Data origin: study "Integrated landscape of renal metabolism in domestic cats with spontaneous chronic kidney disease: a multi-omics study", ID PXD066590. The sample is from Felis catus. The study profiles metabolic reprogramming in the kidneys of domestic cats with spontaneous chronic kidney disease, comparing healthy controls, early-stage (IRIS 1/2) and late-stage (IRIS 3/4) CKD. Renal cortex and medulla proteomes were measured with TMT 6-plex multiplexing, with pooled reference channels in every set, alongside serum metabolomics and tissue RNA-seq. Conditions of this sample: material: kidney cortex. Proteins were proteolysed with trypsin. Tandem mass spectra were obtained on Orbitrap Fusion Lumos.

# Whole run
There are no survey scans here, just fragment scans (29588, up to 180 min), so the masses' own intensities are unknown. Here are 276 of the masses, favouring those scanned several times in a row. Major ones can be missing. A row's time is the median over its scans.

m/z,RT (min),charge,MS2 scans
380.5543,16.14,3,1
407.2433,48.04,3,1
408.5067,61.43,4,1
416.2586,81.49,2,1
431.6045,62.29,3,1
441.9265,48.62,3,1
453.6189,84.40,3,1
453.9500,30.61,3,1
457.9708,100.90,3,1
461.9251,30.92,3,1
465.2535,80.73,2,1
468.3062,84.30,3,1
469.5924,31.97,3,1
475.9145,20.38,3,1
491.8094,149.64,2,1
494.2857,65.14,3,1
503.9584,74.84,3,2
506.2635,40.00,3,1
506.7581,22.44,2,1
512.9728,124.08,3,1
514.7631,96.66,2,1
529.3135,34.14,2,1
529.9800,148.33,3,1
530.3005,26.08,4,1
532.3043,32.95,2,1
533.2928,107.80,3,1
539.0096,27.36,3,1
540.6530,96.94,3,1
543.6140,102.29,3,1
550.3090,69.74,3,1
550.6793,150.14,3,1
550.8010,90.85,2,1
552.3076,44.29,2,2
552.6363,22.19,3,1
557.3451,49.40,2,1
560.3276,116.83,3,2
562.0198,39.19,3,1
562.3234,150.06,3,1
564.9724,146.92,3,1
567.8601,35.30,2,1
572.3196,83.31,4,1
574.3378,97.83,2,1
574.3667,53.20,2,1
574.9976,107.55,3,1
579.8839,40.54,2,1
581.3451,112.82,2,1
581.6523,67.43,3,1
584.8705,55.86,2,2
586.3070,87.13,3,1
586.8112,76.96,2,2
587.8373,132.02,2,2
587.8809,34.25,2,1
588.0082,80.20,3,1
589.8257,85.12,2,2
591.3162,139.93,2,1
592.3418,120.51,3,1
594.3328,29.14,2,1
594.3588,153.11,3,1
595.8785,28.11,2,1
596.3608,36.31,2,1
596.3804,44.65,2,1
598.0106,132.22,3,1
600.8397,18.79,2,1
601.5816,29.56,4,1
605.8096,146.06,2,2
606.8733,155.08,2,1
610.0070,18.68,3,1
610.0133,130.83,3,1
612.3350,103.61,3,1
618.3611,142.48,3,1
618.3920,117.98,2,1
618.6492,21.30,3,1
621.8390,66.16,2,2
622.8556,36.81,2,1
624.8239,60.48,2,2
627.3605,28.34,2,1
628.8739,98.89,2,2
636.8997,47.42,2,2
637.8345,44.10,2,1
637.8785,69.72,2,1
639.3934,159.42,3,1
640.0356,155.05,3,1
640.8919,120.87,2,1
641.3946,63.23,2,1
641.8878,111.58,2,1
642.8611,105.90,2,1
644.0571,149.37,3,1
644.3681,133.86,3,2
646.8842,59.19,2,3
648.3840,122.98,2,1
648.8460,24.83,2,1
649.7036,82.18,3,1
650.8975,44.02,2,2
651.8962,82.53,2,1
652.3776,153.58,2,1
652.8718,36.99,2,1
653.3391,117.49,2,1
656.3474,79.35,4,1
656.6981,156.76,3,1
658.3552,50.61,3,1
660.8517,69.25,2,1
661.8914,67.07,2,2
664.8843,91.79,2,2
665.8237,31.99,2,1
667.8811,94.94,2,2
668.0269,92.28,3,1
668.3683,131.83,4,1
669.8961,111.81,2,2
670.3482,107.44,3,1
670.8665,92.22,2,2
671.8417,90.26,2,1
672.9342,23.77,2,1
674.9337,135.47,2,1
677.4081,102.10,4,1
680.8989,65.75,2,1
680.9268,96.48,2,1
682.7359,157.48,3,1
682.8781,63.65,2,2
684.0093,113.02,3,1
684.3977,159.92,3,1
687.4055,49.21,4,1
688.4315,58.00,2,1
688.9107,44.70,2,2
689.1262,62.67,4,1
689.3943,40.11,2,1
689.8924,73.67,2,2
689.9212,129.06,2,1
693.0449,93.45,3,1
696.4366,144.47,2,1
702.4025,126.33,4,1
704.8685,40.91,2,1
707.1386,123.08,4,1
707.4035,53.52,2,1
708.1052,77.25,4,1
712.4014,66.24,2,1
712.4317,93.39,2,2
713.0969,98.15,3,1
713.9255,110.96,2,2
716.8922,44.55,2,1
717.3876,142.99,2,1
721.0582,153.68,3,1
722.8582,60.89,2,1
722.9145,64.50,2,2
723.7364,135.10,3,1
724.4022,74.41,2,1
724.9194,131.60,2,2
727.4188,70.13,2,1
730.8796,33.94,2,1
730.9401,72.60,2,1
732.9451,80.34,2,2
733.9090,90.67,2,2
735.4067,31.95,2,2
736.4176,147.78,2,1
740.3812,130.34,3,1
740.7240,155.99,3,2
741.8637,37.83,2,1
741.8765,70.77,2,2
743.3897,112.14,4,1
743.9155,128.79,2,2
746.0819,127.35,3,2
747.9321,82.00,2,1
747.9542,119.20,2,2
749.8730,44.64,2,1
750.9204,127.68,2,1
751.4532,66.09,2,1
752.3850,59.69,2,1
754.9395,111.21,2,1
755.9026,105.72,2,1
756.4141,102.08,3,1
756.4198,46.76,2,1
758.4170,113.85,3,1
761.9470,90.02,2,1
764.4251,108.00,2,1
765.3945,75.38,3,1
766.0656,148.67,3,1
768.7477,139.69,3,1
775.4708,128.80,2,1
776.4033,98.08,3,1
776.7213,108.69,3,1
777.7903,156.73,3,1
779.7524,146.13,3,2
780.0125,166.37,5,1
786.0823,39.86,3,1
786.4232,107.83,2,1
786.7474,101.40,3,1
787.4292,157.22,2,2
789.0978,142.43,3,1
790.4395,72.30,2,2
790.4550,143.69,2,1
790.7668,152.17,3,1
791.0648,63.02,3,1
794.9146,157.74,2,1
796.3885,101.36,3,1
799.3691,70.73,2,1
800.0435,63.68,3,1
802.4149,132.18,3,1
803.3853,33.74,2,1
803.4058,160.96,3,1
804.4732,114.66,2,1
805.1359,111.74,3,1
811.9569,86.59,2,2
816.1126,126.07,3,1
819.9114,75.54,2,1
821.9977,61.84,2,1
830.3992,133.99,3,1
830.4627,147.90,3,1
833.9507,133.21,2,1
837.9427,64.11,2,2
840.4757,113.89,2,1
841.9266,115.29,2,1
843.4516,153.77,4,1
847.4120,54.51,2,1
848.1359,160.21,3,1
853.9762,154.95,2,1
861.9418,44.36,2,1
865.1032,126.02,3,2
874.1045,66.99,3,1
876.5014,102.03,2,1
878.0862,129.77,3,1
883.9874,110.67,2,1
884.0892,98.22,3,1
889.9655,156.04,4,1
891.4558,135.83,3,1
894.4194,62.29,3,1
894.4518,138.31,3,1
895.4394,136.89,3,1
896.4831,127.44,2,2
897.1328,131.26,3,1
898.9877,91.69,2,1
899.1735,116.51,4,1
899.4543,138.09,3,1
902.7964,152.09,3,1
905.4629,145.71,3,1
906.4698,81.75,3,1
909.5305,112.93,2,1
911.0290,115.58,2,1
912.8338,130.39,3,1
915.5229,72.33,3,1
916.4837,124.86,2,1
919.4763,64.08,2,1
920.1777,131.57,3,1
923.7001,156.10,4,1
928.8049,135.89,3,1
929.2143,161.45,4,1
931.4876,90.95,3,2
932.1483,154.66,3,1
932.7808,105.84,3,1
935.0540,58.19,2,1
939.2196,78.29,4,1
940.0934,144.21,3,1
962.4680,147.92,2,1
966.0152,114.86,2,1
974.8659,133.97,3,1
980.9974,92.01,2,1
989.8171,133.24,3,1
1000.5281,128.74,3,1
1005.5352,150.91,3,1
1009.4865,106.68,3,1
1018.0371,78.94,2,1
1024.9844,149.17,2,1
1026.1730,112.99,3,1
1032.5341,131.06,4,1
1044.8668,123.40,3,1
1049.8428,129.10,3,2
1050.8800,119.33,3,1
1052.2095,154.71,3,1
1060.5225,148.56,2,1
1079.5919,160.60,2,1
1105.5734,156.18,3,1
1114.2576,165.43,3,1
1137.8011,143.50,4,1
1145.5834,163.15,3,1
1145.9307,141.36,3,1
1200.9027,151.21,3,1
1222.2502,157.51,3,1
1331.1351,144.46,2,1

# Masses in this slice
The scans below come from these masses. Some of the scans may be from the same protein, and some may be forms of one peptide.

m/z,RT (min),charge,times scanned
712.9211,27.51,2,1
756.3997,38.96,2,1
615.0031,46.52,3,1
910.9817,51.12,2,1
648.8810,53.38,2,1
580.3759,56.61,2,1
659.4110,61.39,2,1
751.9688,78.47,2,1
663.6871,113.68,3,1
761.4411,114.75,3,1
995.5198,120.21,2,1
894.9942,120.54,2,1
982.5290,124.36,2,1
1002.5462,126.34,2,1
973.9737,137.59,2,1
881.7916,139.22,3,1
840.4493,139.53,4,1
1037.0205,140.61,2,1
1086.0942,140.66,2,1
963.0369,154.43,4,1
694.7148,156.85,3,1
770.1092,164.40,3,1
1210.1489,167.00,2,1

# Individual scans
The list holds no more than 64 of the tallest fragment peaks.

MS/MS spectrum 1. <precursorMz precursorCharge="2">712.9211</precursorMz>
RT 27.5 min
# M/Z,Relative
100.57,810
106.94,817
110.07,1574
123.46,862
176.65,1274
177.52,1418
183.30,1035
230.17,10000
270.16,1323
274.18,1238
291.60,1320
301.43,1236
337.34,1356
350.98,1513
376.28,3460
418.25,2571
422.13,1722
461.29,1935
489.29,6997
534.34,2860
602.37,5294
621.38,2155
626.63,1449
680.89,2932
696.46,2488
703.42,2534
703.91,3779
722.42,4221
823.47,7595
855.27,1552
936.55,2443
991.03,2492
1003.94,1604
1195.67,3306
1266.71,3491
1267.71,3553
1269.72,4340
Peptide: (tmt)-STAITTSSAK(tmt) (high, 99%)
From: RRM domain-containing protein (RALY, A0ABI8A8Z7)
Ion assignments:
376.28: y1
534.34: y3
621.38: y4
722.42: y5
823.47: y6
936.55: y7
418.25: b2
489.29: b3
602.37: b4
703.42: b5
461.29: a3
703.91: prec-H2O 2+
230.17: intact tag

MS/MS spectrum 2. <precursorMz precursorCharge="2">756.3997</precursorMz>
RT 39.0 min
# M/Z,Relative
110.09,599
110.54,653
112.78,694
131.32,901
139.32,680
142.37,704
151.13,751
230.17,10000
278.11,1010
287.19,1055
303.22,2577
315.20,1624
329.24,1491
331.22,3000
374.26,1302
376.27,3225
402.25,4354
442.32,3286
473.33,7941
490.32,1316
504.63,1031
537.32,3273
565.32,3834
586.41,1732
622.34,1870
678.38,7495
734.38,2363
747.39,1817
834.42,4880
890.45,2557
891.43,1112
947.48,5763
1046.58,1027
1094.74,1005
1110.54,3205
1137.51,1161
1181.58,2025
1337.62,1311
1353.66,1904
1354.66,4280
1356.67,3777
Peptide: (tmt)-TAYGPN(deam)GMNK(tmt) (high, 99%)
From: T-complex protein 1 subunit theta (CCT8, A0ABI7Y1X6)
Ion assignments:
376.27: y1
490.32: y2
678.38: y4
890.45: y6
947.48: y7
1110.54: y8
1181.58: y9
331.22: b1
402.25: b2
565.32: b3
622.34: b4
834.42: b6
891.43: b7
303.22: a1
374.26: a2
537.32: a3
747.39: prec-H2O 2+
230.17: intact tag

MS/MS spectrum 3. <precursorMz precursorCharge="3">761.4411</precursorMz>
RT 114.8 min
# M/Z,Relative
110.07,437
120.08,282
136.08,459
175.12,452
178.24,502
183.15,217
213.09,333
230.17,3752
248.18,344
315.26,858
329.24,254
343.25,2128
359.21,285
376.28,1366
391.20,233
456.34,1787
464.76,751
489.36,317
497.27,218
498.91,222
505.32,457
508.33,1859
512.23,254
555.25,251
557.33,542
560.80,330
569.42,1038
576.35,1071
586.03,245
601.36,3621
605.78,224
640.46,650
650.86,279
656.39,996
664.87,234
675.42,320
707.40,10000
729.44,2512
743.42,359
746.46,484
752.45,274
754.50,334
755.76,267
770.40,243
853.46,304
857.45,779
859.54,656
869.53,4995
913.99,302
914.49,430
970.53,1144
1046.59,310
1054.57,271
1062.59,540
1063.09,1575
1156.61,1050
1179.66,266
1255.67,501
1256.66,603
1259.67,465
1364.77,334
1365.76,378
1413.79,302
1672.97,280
Peptide: (tmt)-IILANDPDADRLAVAEK(tmt) (high, 99%)
From: Phosphoglucomutase 2 (PGM2, A0ABI7YVM4)
Ion assignments:
376.28: y1
505.32: y2
576.35: y3
675.42: y4
746.46: y5
859.54: y6
508.33: y7 2+
601.36: y9 2+
1413.79: y11
707.40: y11 2+
857.45: y14 2+
913.99: y15 2+
970.53: y16 2+
343.25: b1
456.34: b2
569.42: b3
640.46: b4
754.50: b5
869.53: b6
729.44: y5-NH3
557.33: y8-NH3 2+
315.26: a1
755.76: prec-NH3 3+
213.09: int. DP
555.25: int. PDADR
230.17: intact tag
914.49: y15 2+ iso1

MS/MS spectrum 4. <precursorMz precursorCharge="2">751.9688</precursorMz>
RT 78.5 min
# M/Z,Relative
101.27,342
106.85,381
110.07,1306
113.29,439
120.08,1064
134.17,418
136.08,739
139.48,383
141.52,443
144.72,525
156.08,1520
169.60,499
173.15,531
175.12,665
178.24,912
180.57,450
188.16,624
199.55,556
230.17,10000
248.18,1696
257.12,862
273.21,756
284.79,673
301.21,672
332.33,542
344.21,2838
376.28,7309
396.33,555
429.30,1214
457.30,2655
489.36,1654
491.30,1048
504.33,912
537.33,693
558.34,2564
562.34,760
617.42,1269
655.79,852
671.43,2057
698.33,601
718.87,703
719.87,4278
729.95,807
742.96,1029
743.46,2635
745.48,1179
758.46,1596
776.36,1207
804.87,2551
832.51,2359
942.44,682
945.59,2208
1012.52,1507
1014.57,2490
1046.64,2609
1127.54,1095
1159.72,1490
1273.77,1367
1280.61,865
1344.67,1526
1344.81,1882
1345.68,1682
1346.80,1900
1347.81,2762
Peptide: (tmt)-NLTLSQQLK(tmt) (high, 99%)
From: Phosphoglucomutase 2 (PGM2, A0ABI7YVM4)
Ion assignments:
376.28: y1
489.36: y2
617.42: y3
745.48: y4
832.51: y5
945.59: y6
1046.64: y7
1159.72: y8
344.21: b1
457.30: b2
558.34: b3
671.43: b4
758.46: b5
1014.57: b7
429.30: a2
742.96: prec-H2O 2+
743.46: prec-NH3 2+
257.12: int. QQ
230.17: intact tag

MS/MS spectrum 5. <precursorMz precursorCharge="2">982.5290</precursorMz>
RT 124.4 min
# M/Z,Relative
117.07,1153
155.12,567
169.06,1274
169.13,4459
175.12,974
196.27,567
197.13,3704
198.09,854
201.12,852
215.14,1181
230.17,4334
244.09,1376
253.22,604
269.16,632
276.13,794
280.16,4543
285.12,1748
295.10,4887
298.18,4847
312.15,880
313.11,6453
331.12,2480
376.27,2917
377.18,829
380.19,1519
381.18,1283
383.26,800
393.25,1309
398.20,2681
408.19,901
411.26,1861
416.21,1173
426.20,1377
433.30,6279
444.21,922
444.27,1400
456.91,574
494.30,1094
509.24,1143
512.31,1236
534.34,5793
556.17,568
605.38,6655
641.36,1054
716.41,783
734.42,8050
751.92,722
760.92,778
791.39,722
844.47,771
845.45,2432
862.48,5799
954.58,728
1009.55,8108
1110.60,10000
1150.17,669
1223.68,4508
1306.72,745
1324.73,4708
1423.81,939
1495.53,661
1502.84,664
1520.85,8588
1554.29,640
Peptide: unidentified

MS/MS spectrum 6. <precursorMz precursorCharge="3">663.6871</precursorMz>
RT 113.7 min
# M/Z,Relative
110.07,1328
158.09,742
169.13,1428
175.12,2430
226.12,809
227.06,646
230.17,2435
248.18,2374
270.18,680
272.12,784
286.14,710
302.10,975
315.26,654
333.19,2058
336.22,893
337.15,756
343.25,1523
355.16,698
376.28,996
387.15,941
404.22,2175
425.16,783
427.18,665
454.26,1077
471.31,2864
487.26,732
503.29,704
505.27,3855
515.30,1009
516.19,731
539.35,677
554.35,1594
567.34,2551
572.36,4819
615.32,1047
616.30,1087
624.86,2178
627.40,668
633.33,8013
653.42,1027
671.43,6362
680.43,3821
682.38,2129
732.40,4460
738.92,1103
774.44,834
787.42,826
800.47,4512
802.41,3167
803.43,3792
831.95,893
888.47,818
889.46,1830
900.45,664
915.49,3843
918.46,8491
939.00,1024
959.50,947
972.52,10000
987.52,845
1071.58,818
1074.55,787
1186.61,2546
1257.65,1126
Peptide: (tmt)-LQTVEDGVDAVQTASAR (high, 99%)
From: Cytoskeleton associated protein 4 (CKAP4, A0ABI7ZVG0)
Ion assignments:
175.12: y1
333.19: y3
404.22: y4
505.27: y5
633.33: y6
732.40: y7
803.43: y8
918.46: y9
1074.55: y11
343.25: b1
471.31: b2
572.36: b3
671.43: b4
800.47: b5
915.49: b6
972.52: b7
1071.58: b8
1186.61: b9
1257.65: b10
158.09: y1-NH3
487.26: y5-H2O
615.32: y6-H2O
616.30: y6-NH3
900.45: y9-H2O
554.35: b3-H2O
653.42: b4-H2O
315.26: a1
272.12: int. DGV
286.14: int. VDA
302.10: int. EDG
387.15: int. DGVD
230.17: intact tag

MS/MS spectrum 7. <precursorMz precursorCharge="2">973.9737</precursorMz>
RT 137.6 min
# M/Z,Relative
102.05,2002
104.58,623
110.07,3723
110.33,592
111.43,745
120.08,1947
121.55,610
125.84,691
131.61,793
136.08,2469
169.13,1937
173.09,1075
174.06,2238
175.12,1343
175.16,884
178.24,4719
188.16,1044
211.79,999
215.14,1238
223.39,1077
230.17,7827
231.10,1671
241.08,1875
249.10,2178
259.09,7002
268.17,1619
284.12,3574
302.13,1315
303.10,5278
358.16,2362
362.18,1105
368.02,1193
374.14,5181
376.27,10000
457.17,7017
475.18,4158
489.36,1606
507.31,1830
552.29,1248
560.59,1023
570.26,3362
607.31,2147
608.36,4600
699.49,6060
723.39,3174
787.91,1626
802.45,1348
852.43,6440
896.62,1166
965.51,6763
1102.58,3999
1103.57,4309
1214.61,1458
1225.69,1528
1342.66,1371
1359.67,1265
Peptide: (ac)-MEATLEQHLEDTMK(tmt) (high, 99%)
From: Ragulator complex protein LAMTOR5 (LAMTOR5, A0ABI7Y8D0)
Ion assignments:
376.27: y1
507.31: y2
608.36: y3
723.39: y4
852.43: y5
965.51: y6
1102.58: y7
1359.67: y9
174.06: b1
303.10: b2
374.14: b3
475.18: b4
1342.66: y9-NH3
457.17: b4-H2O
570.26: b5-H2O
173.09: int. AT
215.14: int. TL
284.12: int. EAT-H2O
302.13: int. EAT
358.16: int. LED
102.05: immonium E
110.07: immonium H
230.17: intact tag
1103.57: y7 iso1

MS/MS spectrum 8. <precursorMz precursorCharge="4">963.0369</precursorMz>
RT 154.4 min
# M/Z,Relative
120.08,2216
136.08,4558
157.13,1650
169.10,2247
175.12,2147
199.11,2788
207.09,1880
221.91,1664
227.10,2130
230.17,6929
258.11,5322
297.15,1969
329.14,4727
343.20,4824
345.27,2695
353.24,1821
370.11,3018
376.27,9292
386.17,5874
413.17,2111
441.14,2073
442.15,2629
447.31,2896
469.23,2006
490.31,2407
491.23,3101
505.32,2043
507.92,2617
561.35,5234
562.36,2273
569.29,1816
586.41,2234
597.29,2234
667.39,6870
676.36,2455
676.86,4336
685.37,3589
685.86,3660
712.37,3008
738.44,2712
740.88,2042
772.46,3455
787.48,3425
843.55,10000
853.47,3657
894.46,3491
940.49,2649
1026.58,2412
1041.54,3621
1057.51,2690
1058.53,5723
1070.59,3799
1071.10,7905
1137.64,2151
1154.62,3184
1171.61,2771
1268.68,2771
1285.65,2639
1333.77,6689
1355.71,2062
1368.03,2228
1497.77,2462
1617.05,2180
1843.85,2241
Peptide: (tmt)-LTFFN(deam)STLNTAGLVPEGEALPIPGAHQPGIVTK(tmt) (fairly high, 90%)
From: 10-formyltetrahydrofolate dehydrogenase (ALDH1L1, A0ABI7XFW3)
Ion assignments:
376.27: y1
843.55: y6
1333.77: y11
667.39: y11 2+
772.46: y13 2+
1070.59: y19 2+
738.44: b4
853.47: b5
940.49: b6
1041.54: b7
1154.62: b8
1268.68: b9
1497.77: b12
258.11: int. GEA
343.20: int. TAGL
413.17: int. PEGE
491.23: int. PGAHQ
597.29: int. PEGEAL
120.08: immonium F
230.17: intact tag
1071.10: y19 2+ iso1

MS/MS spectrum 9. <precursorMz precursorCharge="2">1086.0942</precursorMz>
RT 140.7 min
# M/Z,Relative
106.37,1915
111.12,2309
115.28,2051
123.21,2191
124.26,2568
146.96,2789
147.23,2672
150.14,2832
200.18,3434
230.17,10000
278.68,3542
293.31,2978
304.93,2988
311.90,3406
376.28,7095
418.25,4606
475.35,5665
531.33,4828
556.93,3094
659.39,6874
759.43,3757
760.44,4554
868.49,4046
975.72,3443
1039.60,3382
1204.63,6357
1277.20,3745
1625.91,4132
Peptide: (tmt)-STLQTLESDVYTEVK(tmt) (high, 99%)
From: Cytoskeleton associated protein 4 (CKAP4, A0ABI7ZVG0)
Ion assignments:
376.28: y1
475.35: y2
868.49: y5
418.25: b2
531.33: b3
659.39: b4
760.44: b5
1204.63: b9
230.17: intact tag

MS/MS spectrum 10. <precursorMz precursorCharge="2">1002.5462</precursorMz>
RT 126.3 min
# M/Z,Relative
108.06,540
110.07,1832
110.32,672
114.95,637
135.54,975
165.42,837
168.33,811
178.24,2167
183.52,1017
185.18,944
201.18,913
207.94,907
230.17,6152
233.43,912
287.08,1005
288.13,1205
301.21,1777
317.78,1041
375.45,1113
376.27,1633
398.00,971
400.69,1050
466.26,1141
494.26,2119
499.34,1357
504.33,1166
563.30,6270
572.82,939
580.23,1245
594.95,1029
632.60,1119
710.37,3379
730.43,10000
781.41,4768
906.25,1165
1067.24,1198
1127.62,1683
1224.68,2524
Peptide: (tmt)-AFDFAPPEAVPEQK(tmt) (high, 99%)
From: Phosphoglucomutase 2 (PGM2, A0ABI7YVM4)
Ion assignments:
376.27: y1
504.33: y2
730.43: y4
301.21: b1
563.30: b3
710.37: b4
781.41: b5
494.26: int. PPEAV
230.17: intact tag

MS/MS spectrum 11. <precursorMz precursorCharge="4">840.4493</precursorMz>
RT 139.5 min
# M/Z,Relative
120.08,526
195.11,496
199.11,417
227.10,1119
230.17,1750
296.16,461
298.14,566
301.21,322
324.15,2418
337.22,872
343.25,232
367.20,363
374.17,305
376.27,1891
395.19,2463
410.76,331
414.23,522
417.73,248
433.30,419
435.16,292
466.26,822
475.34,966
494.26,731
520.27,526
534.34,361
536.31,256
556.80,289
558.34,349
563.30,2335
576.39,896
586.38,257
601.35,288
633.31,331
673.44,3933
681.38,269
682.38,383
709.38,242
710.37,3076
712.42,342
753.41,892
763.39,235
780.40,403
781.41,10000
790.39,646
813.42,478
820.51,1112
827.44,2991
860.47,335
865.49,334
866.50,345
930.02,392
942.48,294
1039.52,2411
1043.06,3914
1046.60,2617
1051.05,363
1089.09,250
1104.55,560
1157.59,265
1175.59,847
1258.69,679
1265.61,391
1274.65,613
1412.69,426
Against scan 10, this peptide measures about 1354.69 Da heavier. Shared peaks include that scan's b1, b3, b4, b5 and y1.
Peptide: (tmt)-AFDFAPPEAVPEQK(tmt)DPDPEFPTVK(tmt) (high, 99%)
From: Phosphoglucomutase 2 (PGM2, A0ABI7YVM4)
Ion assignments:
376.27: y1
475.34: y2
576.39: y3
673.44: y4
337.22: y4 2+
820.51: y5
410.76: y5 2+
1046.60: y7
1258.69: y9
930.02: y12 2+
1043.06: y14 2+
301.21: b1
563.30: b3
710.37: b4
781.41: b5
1104.55: b8
1175.59: b9
1274.65: b10
1051.05: b15 2+
763.39: b5-H2O
753.41: a5
195.11: int. PP
199.11: int. PT
227.10: int. PE
298.14: int. PEA
324.15: int. PPE
374.17: int. PEF
395.19: int. APPE
494.26: int. PPEAV
601.35: int. QK(tmt)D
712.42: int. PEQK(tmt)
827.44: int. PEQK(tmt)D
120.08: immonium F
230.17: intact tag

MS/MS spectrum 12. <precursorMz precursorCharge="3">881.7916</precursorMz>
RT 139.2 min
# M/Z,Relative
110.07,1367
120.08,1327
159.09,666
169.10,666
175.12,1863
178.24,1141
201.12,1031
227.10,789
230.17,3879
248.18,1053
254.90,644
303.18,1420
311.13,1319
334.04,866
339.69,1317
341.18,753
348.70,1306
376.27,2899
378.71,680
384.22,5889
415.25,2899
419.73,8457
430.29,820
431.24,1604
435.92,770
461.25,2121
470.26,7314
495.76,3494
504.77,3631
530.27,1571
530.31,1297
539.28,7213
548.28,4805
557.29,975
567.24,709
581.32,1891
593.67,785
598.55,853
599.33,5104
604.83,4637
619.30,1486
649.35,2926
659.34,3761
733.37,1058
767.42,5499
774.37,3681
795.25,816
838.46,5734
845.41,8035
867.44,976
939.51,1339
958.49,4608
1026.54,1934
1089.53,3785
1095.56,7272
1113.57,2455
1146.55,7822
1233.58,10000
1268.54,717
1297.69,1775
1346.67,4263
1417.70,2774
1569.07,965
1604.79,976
Peptide: (tmt)-NAPSPAATSSLAISGMIADEVQQR (high, 99%)
From: L-2-hydroxyglutarate dehydrogenase, mitochondrial (L2HGDH, A0ABI7WK43)
Ion assignments:
175.12: y1
303.18: y2
431.24: y3
530.31: y4
659.34: y5
774.37: y6
845.41: y7
958.49: y8
1089.53: y9
1146.55: y10
1233.58: y11
1346.67: y12
1417.70: y13
415.25: b2
599.33: b4
767.42: b6
838.46: b7
939.51: b8
1026.54: b9
1113.57: b10
1297.69: b12
581.32: b4-H2O
1095.56: b10-H2O
169.10: int. AP
201.12: int. SL
341.18: int. PAAT
230.17: intact tag

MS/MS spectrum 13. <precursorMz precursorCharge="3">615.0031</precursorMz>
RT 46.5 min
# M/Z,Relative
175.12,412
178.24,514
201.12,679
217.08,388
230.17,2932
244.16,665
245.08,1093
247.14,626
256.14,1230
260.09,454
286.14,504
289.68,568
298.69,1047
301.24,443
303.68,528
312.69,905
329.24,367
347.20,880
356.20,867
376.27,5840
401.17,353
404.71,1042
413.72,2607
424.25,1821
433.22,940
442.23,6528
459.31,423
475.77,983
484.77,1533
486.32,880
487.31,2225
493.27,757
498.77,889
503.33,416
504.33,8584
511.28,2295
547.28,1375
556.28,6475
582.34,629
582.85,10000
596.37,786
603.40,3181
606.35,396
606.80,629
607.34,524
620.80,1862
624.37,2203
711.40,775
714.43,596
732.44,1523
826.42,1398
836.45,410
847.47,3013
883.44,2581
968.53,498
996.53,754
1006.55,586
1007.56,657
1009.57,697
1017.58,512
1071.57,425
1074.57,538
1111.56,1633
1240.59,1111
Peptide: (tmt)-GHSLSDGLDEVQK(tmt) (high, 99%)
From: Metaxin 2 (MTX2, A0ABI7Z5L4)
Ion assignments:
376.27: y1
504.33: y2
603.40: y3
732.44: y4
847.47: y5
1017.58: y7
424.25: b2
511.28: b3
256.14: b3 2+
624.37: b4
312.69: b4 2+
711.40: b5
356.20: b5 2+
826.42: b6
413.72: b6 2+
883.44: b7
442.23: b7 2+
996.53: b8
498.77: b8 2+
1111.56: b9
556.28: b9 2+
1240.59: b10
620.80: b10 2+
486.32: y2-H2O
487.31: y2-NH3
244.16: y2-NH3 2+
714.43: y4-H2O
493.27: b3-H2O
247.14: b3-H2O 2+
606.35: b4-H2O
303.68: b4-H2O 2+
347.20: b5-H2O 2+
404.71: b6-H2O 2+
433.22: b7-H2O 2+
547.28: b9-H2O 2+
596.37: a4
968.53: a8
201.12: int. SL
217.08: int. DE-CO
245.08: int. DE
260.09: int. SDG
286.14: int. DGL
401.17: int. DGLD
230.17: intact tag

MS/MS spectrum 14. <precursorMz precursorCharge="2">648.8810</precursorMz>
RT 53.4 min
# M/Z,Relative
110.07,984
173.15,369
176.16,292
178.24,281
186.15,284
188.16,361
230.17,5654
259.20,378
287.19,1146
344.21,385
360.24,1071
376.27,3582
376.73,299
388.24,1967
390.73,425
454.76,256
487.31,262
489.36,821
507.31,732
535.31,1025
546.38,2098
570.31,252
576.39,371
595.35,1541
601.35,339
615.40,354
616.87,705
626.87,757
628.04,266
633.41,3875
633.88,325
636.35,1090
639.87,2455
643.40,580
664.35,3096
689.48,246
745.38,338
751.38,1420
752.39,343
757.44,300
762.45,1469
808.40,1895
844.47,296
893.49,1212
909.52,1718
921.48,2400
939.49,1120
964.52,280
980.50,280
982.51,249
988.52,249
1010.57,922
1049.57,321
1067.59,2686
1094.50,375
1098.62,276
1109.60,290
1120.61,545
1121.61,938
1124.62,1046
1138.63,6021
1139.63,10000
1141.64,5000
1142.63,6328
Peptide: (tmt)-GTFESGLK(tmt) (high, 99%)
From: Succinate--CoA ligase [ADP-forming] subunit beta, mitochondrial (SUCLA2, A0ABI7ZC75)
Ion assignments:
376.27: y1
489.36: y2
546.38: y3
633.41: y4
762.45: y5
909.52: y6
1010.57: y7
287.19: b1
388.24: b2
535.31: b3
664.35: b4
751.38: b5
808.40: b6
921.48: b7
615.40: y4-H2O
259.20: a1
360.24: a2
507.31: a3
636.35: a4
893.49: a7
639.87: prec-H2O 2+
230.17: intact tag

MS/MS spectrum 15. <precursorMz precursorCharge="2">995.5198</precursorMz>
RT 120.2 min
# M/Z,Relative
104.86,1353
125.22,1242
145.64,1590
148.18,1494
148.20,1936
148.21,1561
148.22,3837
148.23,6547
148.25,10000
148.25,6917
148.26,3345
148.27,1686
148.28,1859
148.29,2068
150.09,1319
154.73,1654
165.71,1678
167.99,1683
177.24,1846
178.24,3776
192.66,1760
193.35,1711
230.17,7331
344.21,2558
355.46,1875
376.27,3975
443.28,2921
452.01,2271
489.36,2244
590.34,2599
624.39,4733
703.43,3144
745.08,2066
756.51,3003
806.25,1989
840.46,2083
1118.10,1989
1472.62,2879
Peptide: (tmt)-NVFIEC(cam)TGTDFTK(tmt) (high, 99%)
From: Phenylalanine--tRNA ligase beta subunit (FARSB, A0ABI7ZBD6)
Ion assignments:
376.27: y1
624.39: y3
840.46: y5
344.21: b1
443.28: b2
590.34: b3
703.43: b4
230.17: intact tag

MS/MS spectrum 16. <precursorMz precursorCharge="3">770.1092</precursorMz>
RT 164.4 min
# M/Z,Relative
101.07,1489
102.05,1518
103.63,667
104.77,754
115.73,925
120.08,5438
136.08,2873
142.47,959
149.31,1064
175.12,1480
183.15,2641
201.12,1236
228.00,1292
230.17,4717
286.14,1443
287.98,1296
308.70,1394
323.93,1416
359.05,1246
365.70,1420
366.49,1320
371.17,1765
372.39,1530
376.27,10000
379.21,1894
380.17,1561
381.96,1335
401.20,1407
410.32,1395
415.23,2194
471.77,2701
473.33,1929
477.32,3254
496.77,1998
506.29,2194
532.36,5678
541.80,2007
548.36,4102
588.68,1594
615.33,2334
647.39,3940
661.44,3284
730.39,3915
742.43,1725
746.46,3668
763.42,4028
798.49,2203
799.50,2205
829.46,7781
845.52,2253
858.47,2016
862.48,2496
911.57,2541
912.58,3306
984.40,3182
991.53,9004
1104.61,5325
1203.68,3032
Peptide: (tmt)-DGVSAAVISAELASFLATK(tmt) (fairly high, 90%)
From: Phosphoglucomutase 2 (PGM2, A0ABI7YVM4)
Ion assignments:
376.27: y1
477.32: y2
548.36: y3
661.44: y4
730.39: b6
829.46: b7
401.20: int. ISAE
102.05: immonium E
120.08: immonium F
230.17: intact tag
Probably co-isolated: (tmt)-LGFSEVELVQMVVDGVK(tmt), 3+, precursor 769.77. Ions: y3 532.36, y4 647.39, y5 746.46, b5 763.42, y6 845.52, b6 862.48, b7 991.53, b8 1104.61, b9 1203.68

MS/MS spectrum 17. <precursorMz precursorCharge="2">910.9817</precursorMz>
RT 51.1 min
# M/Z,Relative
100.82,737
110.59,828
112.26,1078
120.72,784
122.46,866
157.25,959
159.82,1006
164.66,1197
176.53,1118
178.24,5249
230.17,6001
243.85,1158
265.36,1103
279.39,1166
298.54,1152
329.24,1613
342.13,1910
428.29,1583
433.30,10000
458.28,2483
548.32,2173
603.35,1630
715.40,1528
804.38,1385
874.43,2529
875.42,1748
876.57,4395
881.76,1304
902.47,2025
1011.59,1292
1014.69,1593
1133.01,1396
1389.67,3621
Peptide: (tmt)-VENC(cam)AALSGAAN(deam)GK(tmt) (low, 40%)
From: C-type lectin domain family 3 member B (CLEC3B, A0ABI8ARZ4), if the peptide is right
Ion assignments:
433.30: y2
548.32: y3
329.24: b1
458.28: b2
874.43: b6
902.47: prec-NH3 2+
230.17: intact tag

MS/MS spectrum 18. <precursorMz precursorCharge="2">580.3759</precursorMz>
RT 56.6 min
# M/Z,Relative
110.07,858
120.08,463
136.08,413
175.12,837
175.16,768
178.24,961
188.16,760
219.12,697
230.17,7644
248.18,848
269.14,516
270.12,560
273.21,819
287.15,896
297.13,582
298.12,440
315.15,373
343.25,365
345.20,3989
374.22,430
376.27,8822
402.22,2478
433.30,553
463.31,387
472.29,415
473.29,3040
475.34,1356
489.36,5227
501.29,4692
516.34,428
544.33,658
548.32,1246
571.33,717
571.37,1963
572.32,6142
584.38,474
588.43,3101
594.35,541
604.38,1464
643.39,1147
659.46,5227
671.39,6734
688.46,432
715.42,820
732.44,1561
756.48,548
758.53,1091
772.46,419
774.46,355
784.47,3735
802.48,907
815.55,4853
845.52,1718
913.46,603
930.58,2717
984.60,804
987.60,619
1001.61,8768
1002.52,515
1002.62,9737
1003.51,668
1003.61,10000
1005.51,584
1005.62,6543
Peptide: unidentified

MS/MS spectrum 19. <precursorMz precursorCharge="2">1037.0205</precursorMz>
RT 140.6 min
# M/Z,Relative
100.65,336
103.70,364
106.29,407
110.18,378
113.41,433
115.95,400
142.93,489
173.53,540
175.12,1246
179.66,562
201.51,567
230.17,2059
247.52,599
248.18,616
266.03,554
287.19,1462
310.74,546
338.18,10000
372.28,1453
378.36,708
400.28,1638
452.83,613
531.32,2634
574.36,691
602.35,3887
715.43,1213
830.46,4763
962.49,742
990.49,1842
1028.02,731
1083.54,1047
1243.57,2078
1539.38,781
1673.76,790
Peptide: (tmt)-GLMAIDC(cam)PYTGIVDYR (high, 99%)
From: L-2-hydroxyglutarate dehydrogenase, mitochondrial (L2HGDH, A0ABI7WK43)
Ion assignments:
175.12: y1
338.18: y2
1083.54: y9
1243.57: y10
1673.76: y14
287.19: b1
400.28: b2
531.32: b3
602.35: b4
715.43: b5
830.46: b6
990.49: b7
372.28: a2
574.36: a4
962.49: a7
1028.02: prec-H2O 2+
230.17: intact tag

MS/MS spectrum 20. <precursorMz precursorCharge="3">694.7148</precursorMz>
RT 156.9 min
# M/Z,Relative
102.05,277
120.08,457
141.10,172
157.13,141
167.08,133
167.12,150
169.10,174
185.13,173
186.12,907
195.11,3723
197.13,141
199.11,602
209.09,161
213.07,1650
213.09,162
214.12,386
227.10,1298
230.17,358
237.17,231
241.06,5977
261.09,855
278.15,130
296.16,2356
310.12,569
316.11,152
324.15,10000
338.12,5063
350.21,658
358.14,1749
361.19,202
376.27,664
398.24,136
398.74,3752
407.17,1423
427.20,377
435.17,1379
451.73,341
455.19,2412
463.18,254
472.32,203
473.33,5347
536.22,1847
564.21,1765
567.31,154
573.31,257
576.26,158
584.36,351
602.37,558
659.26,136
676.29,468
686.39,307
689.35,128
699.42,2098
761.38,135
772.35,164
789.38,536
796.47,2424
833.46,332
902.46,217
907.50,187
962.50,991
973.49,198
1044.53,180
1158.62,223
Peptide: NVFDEAILAALEPPEPK(tmt) (high, 99%)
From: Cell division control protein 42 homolog (CDC42, A0ABI8AKJ9)
Ion assignments:
376.27: y1
473.33: y2
237.17: y2 2+
602.37: y3
699.42: y4
350.21: y4 2+
796.47: y5
398.74: y5 2+
214.12: b2
361.19: b3
676.29: b6
789.38: b7
902.46: b8
973.49: b9
1044.53: b10
584.36: y3-H2O
907.50: y6-H2O
659.26: b6-NH3
772.35: b7-NH3
186.12: a2
761.38: a7
316.11: int. DEA
324.15: int. EPP
463.18: int. FDEA
102.05: immonium E
120.08: immonium F
230.17: intact tag

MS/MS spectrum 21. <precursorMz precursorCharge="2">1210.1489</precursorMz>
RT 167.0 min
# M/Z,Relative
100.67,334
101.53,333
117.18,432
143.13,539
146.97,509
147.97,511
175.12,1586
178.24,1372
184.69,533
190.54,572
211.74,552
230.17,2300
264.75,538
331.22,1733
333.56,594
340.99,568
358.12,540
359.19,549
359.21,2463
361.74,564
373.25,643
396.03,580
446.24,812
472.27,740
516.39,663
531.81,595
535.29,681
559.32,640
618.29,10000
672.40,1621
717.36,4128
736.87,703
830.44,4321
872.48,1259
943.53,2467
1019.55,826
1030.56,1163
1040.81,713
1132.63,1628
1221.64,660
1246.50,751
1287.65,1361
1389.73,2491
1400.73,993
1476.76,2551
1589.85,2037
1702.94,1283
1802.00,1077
Peptide: (tmt)-ESGDVLLSGAEIFAELGEVVR (high, 99%)
From: Ketimine reductase mu-crystallin (CRYM, A0ABI7YTM2)
Ion assignments:
175.12: y1
373.25: y3
559.32: y5
672.40: y6
872.48: y8
1019.55: y9
1132.63: y10
1389.73: y13
1476.76: y14
1589.85: y15
1702.94: y16
1802.00: y17
359.21: b1
446.24: b2
618.29: b4
717.36: b5
830.44: b6
943.53: b7
1030.56: b8
1287.65: b11
1400.73: b12
331.22: a1
230.17: intact tag

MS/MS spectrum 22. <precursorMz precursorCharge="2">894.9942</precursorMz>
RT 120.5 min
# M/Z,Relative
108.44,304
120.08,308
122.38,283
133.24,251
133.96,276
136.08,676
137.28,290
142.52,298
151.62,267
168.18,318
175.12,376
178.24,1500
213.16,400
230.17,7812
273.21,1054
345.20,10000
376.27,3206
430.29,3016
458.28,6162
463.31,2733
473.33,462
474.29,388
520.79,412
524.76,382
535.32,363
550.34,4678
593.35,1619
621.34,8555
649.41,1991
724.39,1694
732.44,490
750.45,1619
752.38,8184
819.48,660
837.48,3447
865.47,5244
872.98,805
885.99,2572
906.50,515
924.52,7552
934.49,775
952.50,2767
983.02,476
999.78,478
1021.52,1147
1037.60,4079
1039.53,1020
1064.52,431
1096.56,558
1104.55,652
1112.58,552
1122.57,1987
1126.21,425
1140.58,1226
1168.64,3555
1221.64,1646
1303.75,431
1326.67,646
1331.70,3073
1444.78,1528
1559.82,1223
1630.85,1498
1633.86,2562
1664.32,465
Peptide: (tmt)-DIYMLSSTVSSK(tmt) (high, 99%)
From: Phosphoglucomutase 2 (PGM2, A0ABI7YVM4)
Ion assignments:
376.27: y1
463.31: y2
550.34: y3
649.41: y4
750.45: y5
837.48: y6
924.52: y7
1037.60: y8
1168.64: y9
1331.70: y10
1444.78: y11
345.20: b1
458.28: b2
621.34: b3
752.38: b4
865.47: b5
952.50: b6
1039.53: b7
1140.58: b8
1326.67: b10
732.44: y5-H2O
819.48: y6-H2O
906.50: y7-H2O
934.49: b6-H2O
1021.52: b7-H2O
1122.57: b8-H2O
1221.64: b9-H2O
430.29: a2
593.35: a3
724.39: a4
1112.58: a8
885.99: prec-H2O 2+
136.08: immonium Y
230.17: intact tag

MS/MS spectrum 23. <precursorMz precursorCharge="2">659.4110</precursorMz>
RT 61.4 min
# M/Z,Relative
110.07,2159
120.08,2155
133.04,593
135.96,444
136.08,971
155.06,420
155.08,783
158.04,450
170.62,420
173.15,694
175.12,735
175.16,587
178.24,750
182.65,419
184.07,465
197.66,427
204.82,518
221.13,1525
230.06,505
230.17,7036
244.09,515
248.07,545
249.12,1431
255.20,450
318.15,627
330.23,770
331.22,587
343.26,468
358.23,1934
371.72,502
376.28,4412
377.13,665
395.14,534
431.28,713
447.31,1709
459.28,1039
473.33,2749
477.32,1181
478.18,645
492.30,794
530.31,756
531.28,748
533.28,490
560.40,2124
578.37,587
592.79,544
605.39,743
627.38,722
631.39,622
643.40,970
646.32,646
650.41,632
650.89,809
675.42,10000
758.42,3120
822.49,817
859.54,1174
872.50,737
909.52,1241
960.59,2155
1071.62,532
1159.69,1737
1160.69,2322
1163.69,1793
Peptide: (tmt)-QTALDIAK(tmt) (high, 99%)
From: NAD-capped RNA hydrolase NUDT12 (NUDT12, A0ABI7Z6I1)
Ion assignments:
376.28: y1
447.31: y2
560.40: y3
675.42: y4
859.54: y6
960.59: y7
358.23: b1
459.28: b2
530.31: b3
643.40: b4
758.42: b5
330.23: a1
431.28: a2
650.41: prec-H2O 2+
650.89: prec-NH3 2+
230.17: intact tag

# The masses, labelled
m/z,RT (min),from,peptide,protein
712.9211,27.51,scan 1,(tmt)-STAITTSSAK(tmt),RALY
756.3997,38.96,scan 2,(tmt)-TAYGPN(deam)GMNK(tmt),CCT8
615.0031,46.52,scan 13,(tmt)-GHSLSDGLDEVQK(tmt),MTX2
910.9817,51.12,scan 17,(tmt)-VENC(cam)AALSGAAN(deam)GK(tmt) (only a guess),"CLEC3B, if the peptide is right"
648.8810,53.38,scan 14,(tmt)-GTFESGLK(tmt),SUCLA2
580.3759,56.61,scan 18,unassigned,-
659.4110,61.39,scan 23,(tmt)-QTALDIAK(tmt),NUDT12
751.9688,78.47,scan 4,(tmt)-NLTLSQQLK(tmt),PGM2
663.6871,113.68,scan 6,(tmt)-LQTVEDGVDAVQTASAR,CKAP4
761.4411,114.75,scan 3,(tmt)-IILANDPDADRLAVAEK(tmt),PGM2
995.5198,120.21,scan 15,(tmt)-NVFIEC(cam)TGTDFTK(tmt),FARSB
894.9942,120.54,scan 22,(tmt)-DIYMLSSTVSSK(tmt),PGM2
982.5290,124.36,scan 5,unassigned,-
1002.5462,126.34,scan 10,(tmt)-AFDFAPPEAVPEQK(tmt),PGM2
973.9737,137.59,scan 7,(ac)-MEATLEQHLEDTMK(tmt),LAMTOR5
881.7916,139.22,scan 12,(tmt)-NAPSPAATSSLAISGMIADEVQQR,L2HGDH
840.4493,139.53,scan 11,(tmt)-AFDFAPPEAVPEQK(tmt)DPDPEFPTVK(tmt),PGM2
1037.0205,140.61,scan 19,(tmt)-GLMAIDC(cam)PYTGIVDYR,L2HGDH
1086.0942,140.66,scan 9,(tmt)-STLQTLESDVYTEVK(tmt),CKAP4
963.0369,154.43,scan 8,(tmt)-LTFFN(deam)STLNTAGLVPEGEALPIPGAHQPGIVTK(tmt),ALDH1L1
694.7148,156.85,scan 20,NVFDEAILAALEPPEPK(tmt),CDC42
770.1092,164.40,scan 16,(tmt)-DGVSAAVISAELASFLATK(tmt),PGM2
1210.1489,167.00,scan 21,(tmt)-ESGDVLLSGAEIFAELGEVVR,CRYM

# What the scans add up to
- Scans 3, 4, 10, 11, 16 and 22: 6 peptides of Phosphoglucomutase 2 (PGM2, A0ABI7YVM4). These scans cover residues 269-292, 317-333, 371-382 and 439-466 of its 612 residues.
- Scans 6 and 9: 2 peptides of Cytoskeleton associated protein 4 (CKAP4, A0ABI7ZVG0). These scans cover residues 297-311 and 397-413 of its 586 residues.
- Scans 12 and 19: 2 peptides of L-2-hydroxyglutarate dehydrogenase, mitochondrial (L2HGDH, A0ABI7WK43). These scans cover residues 187-202 and 443-466 of its 469 residues.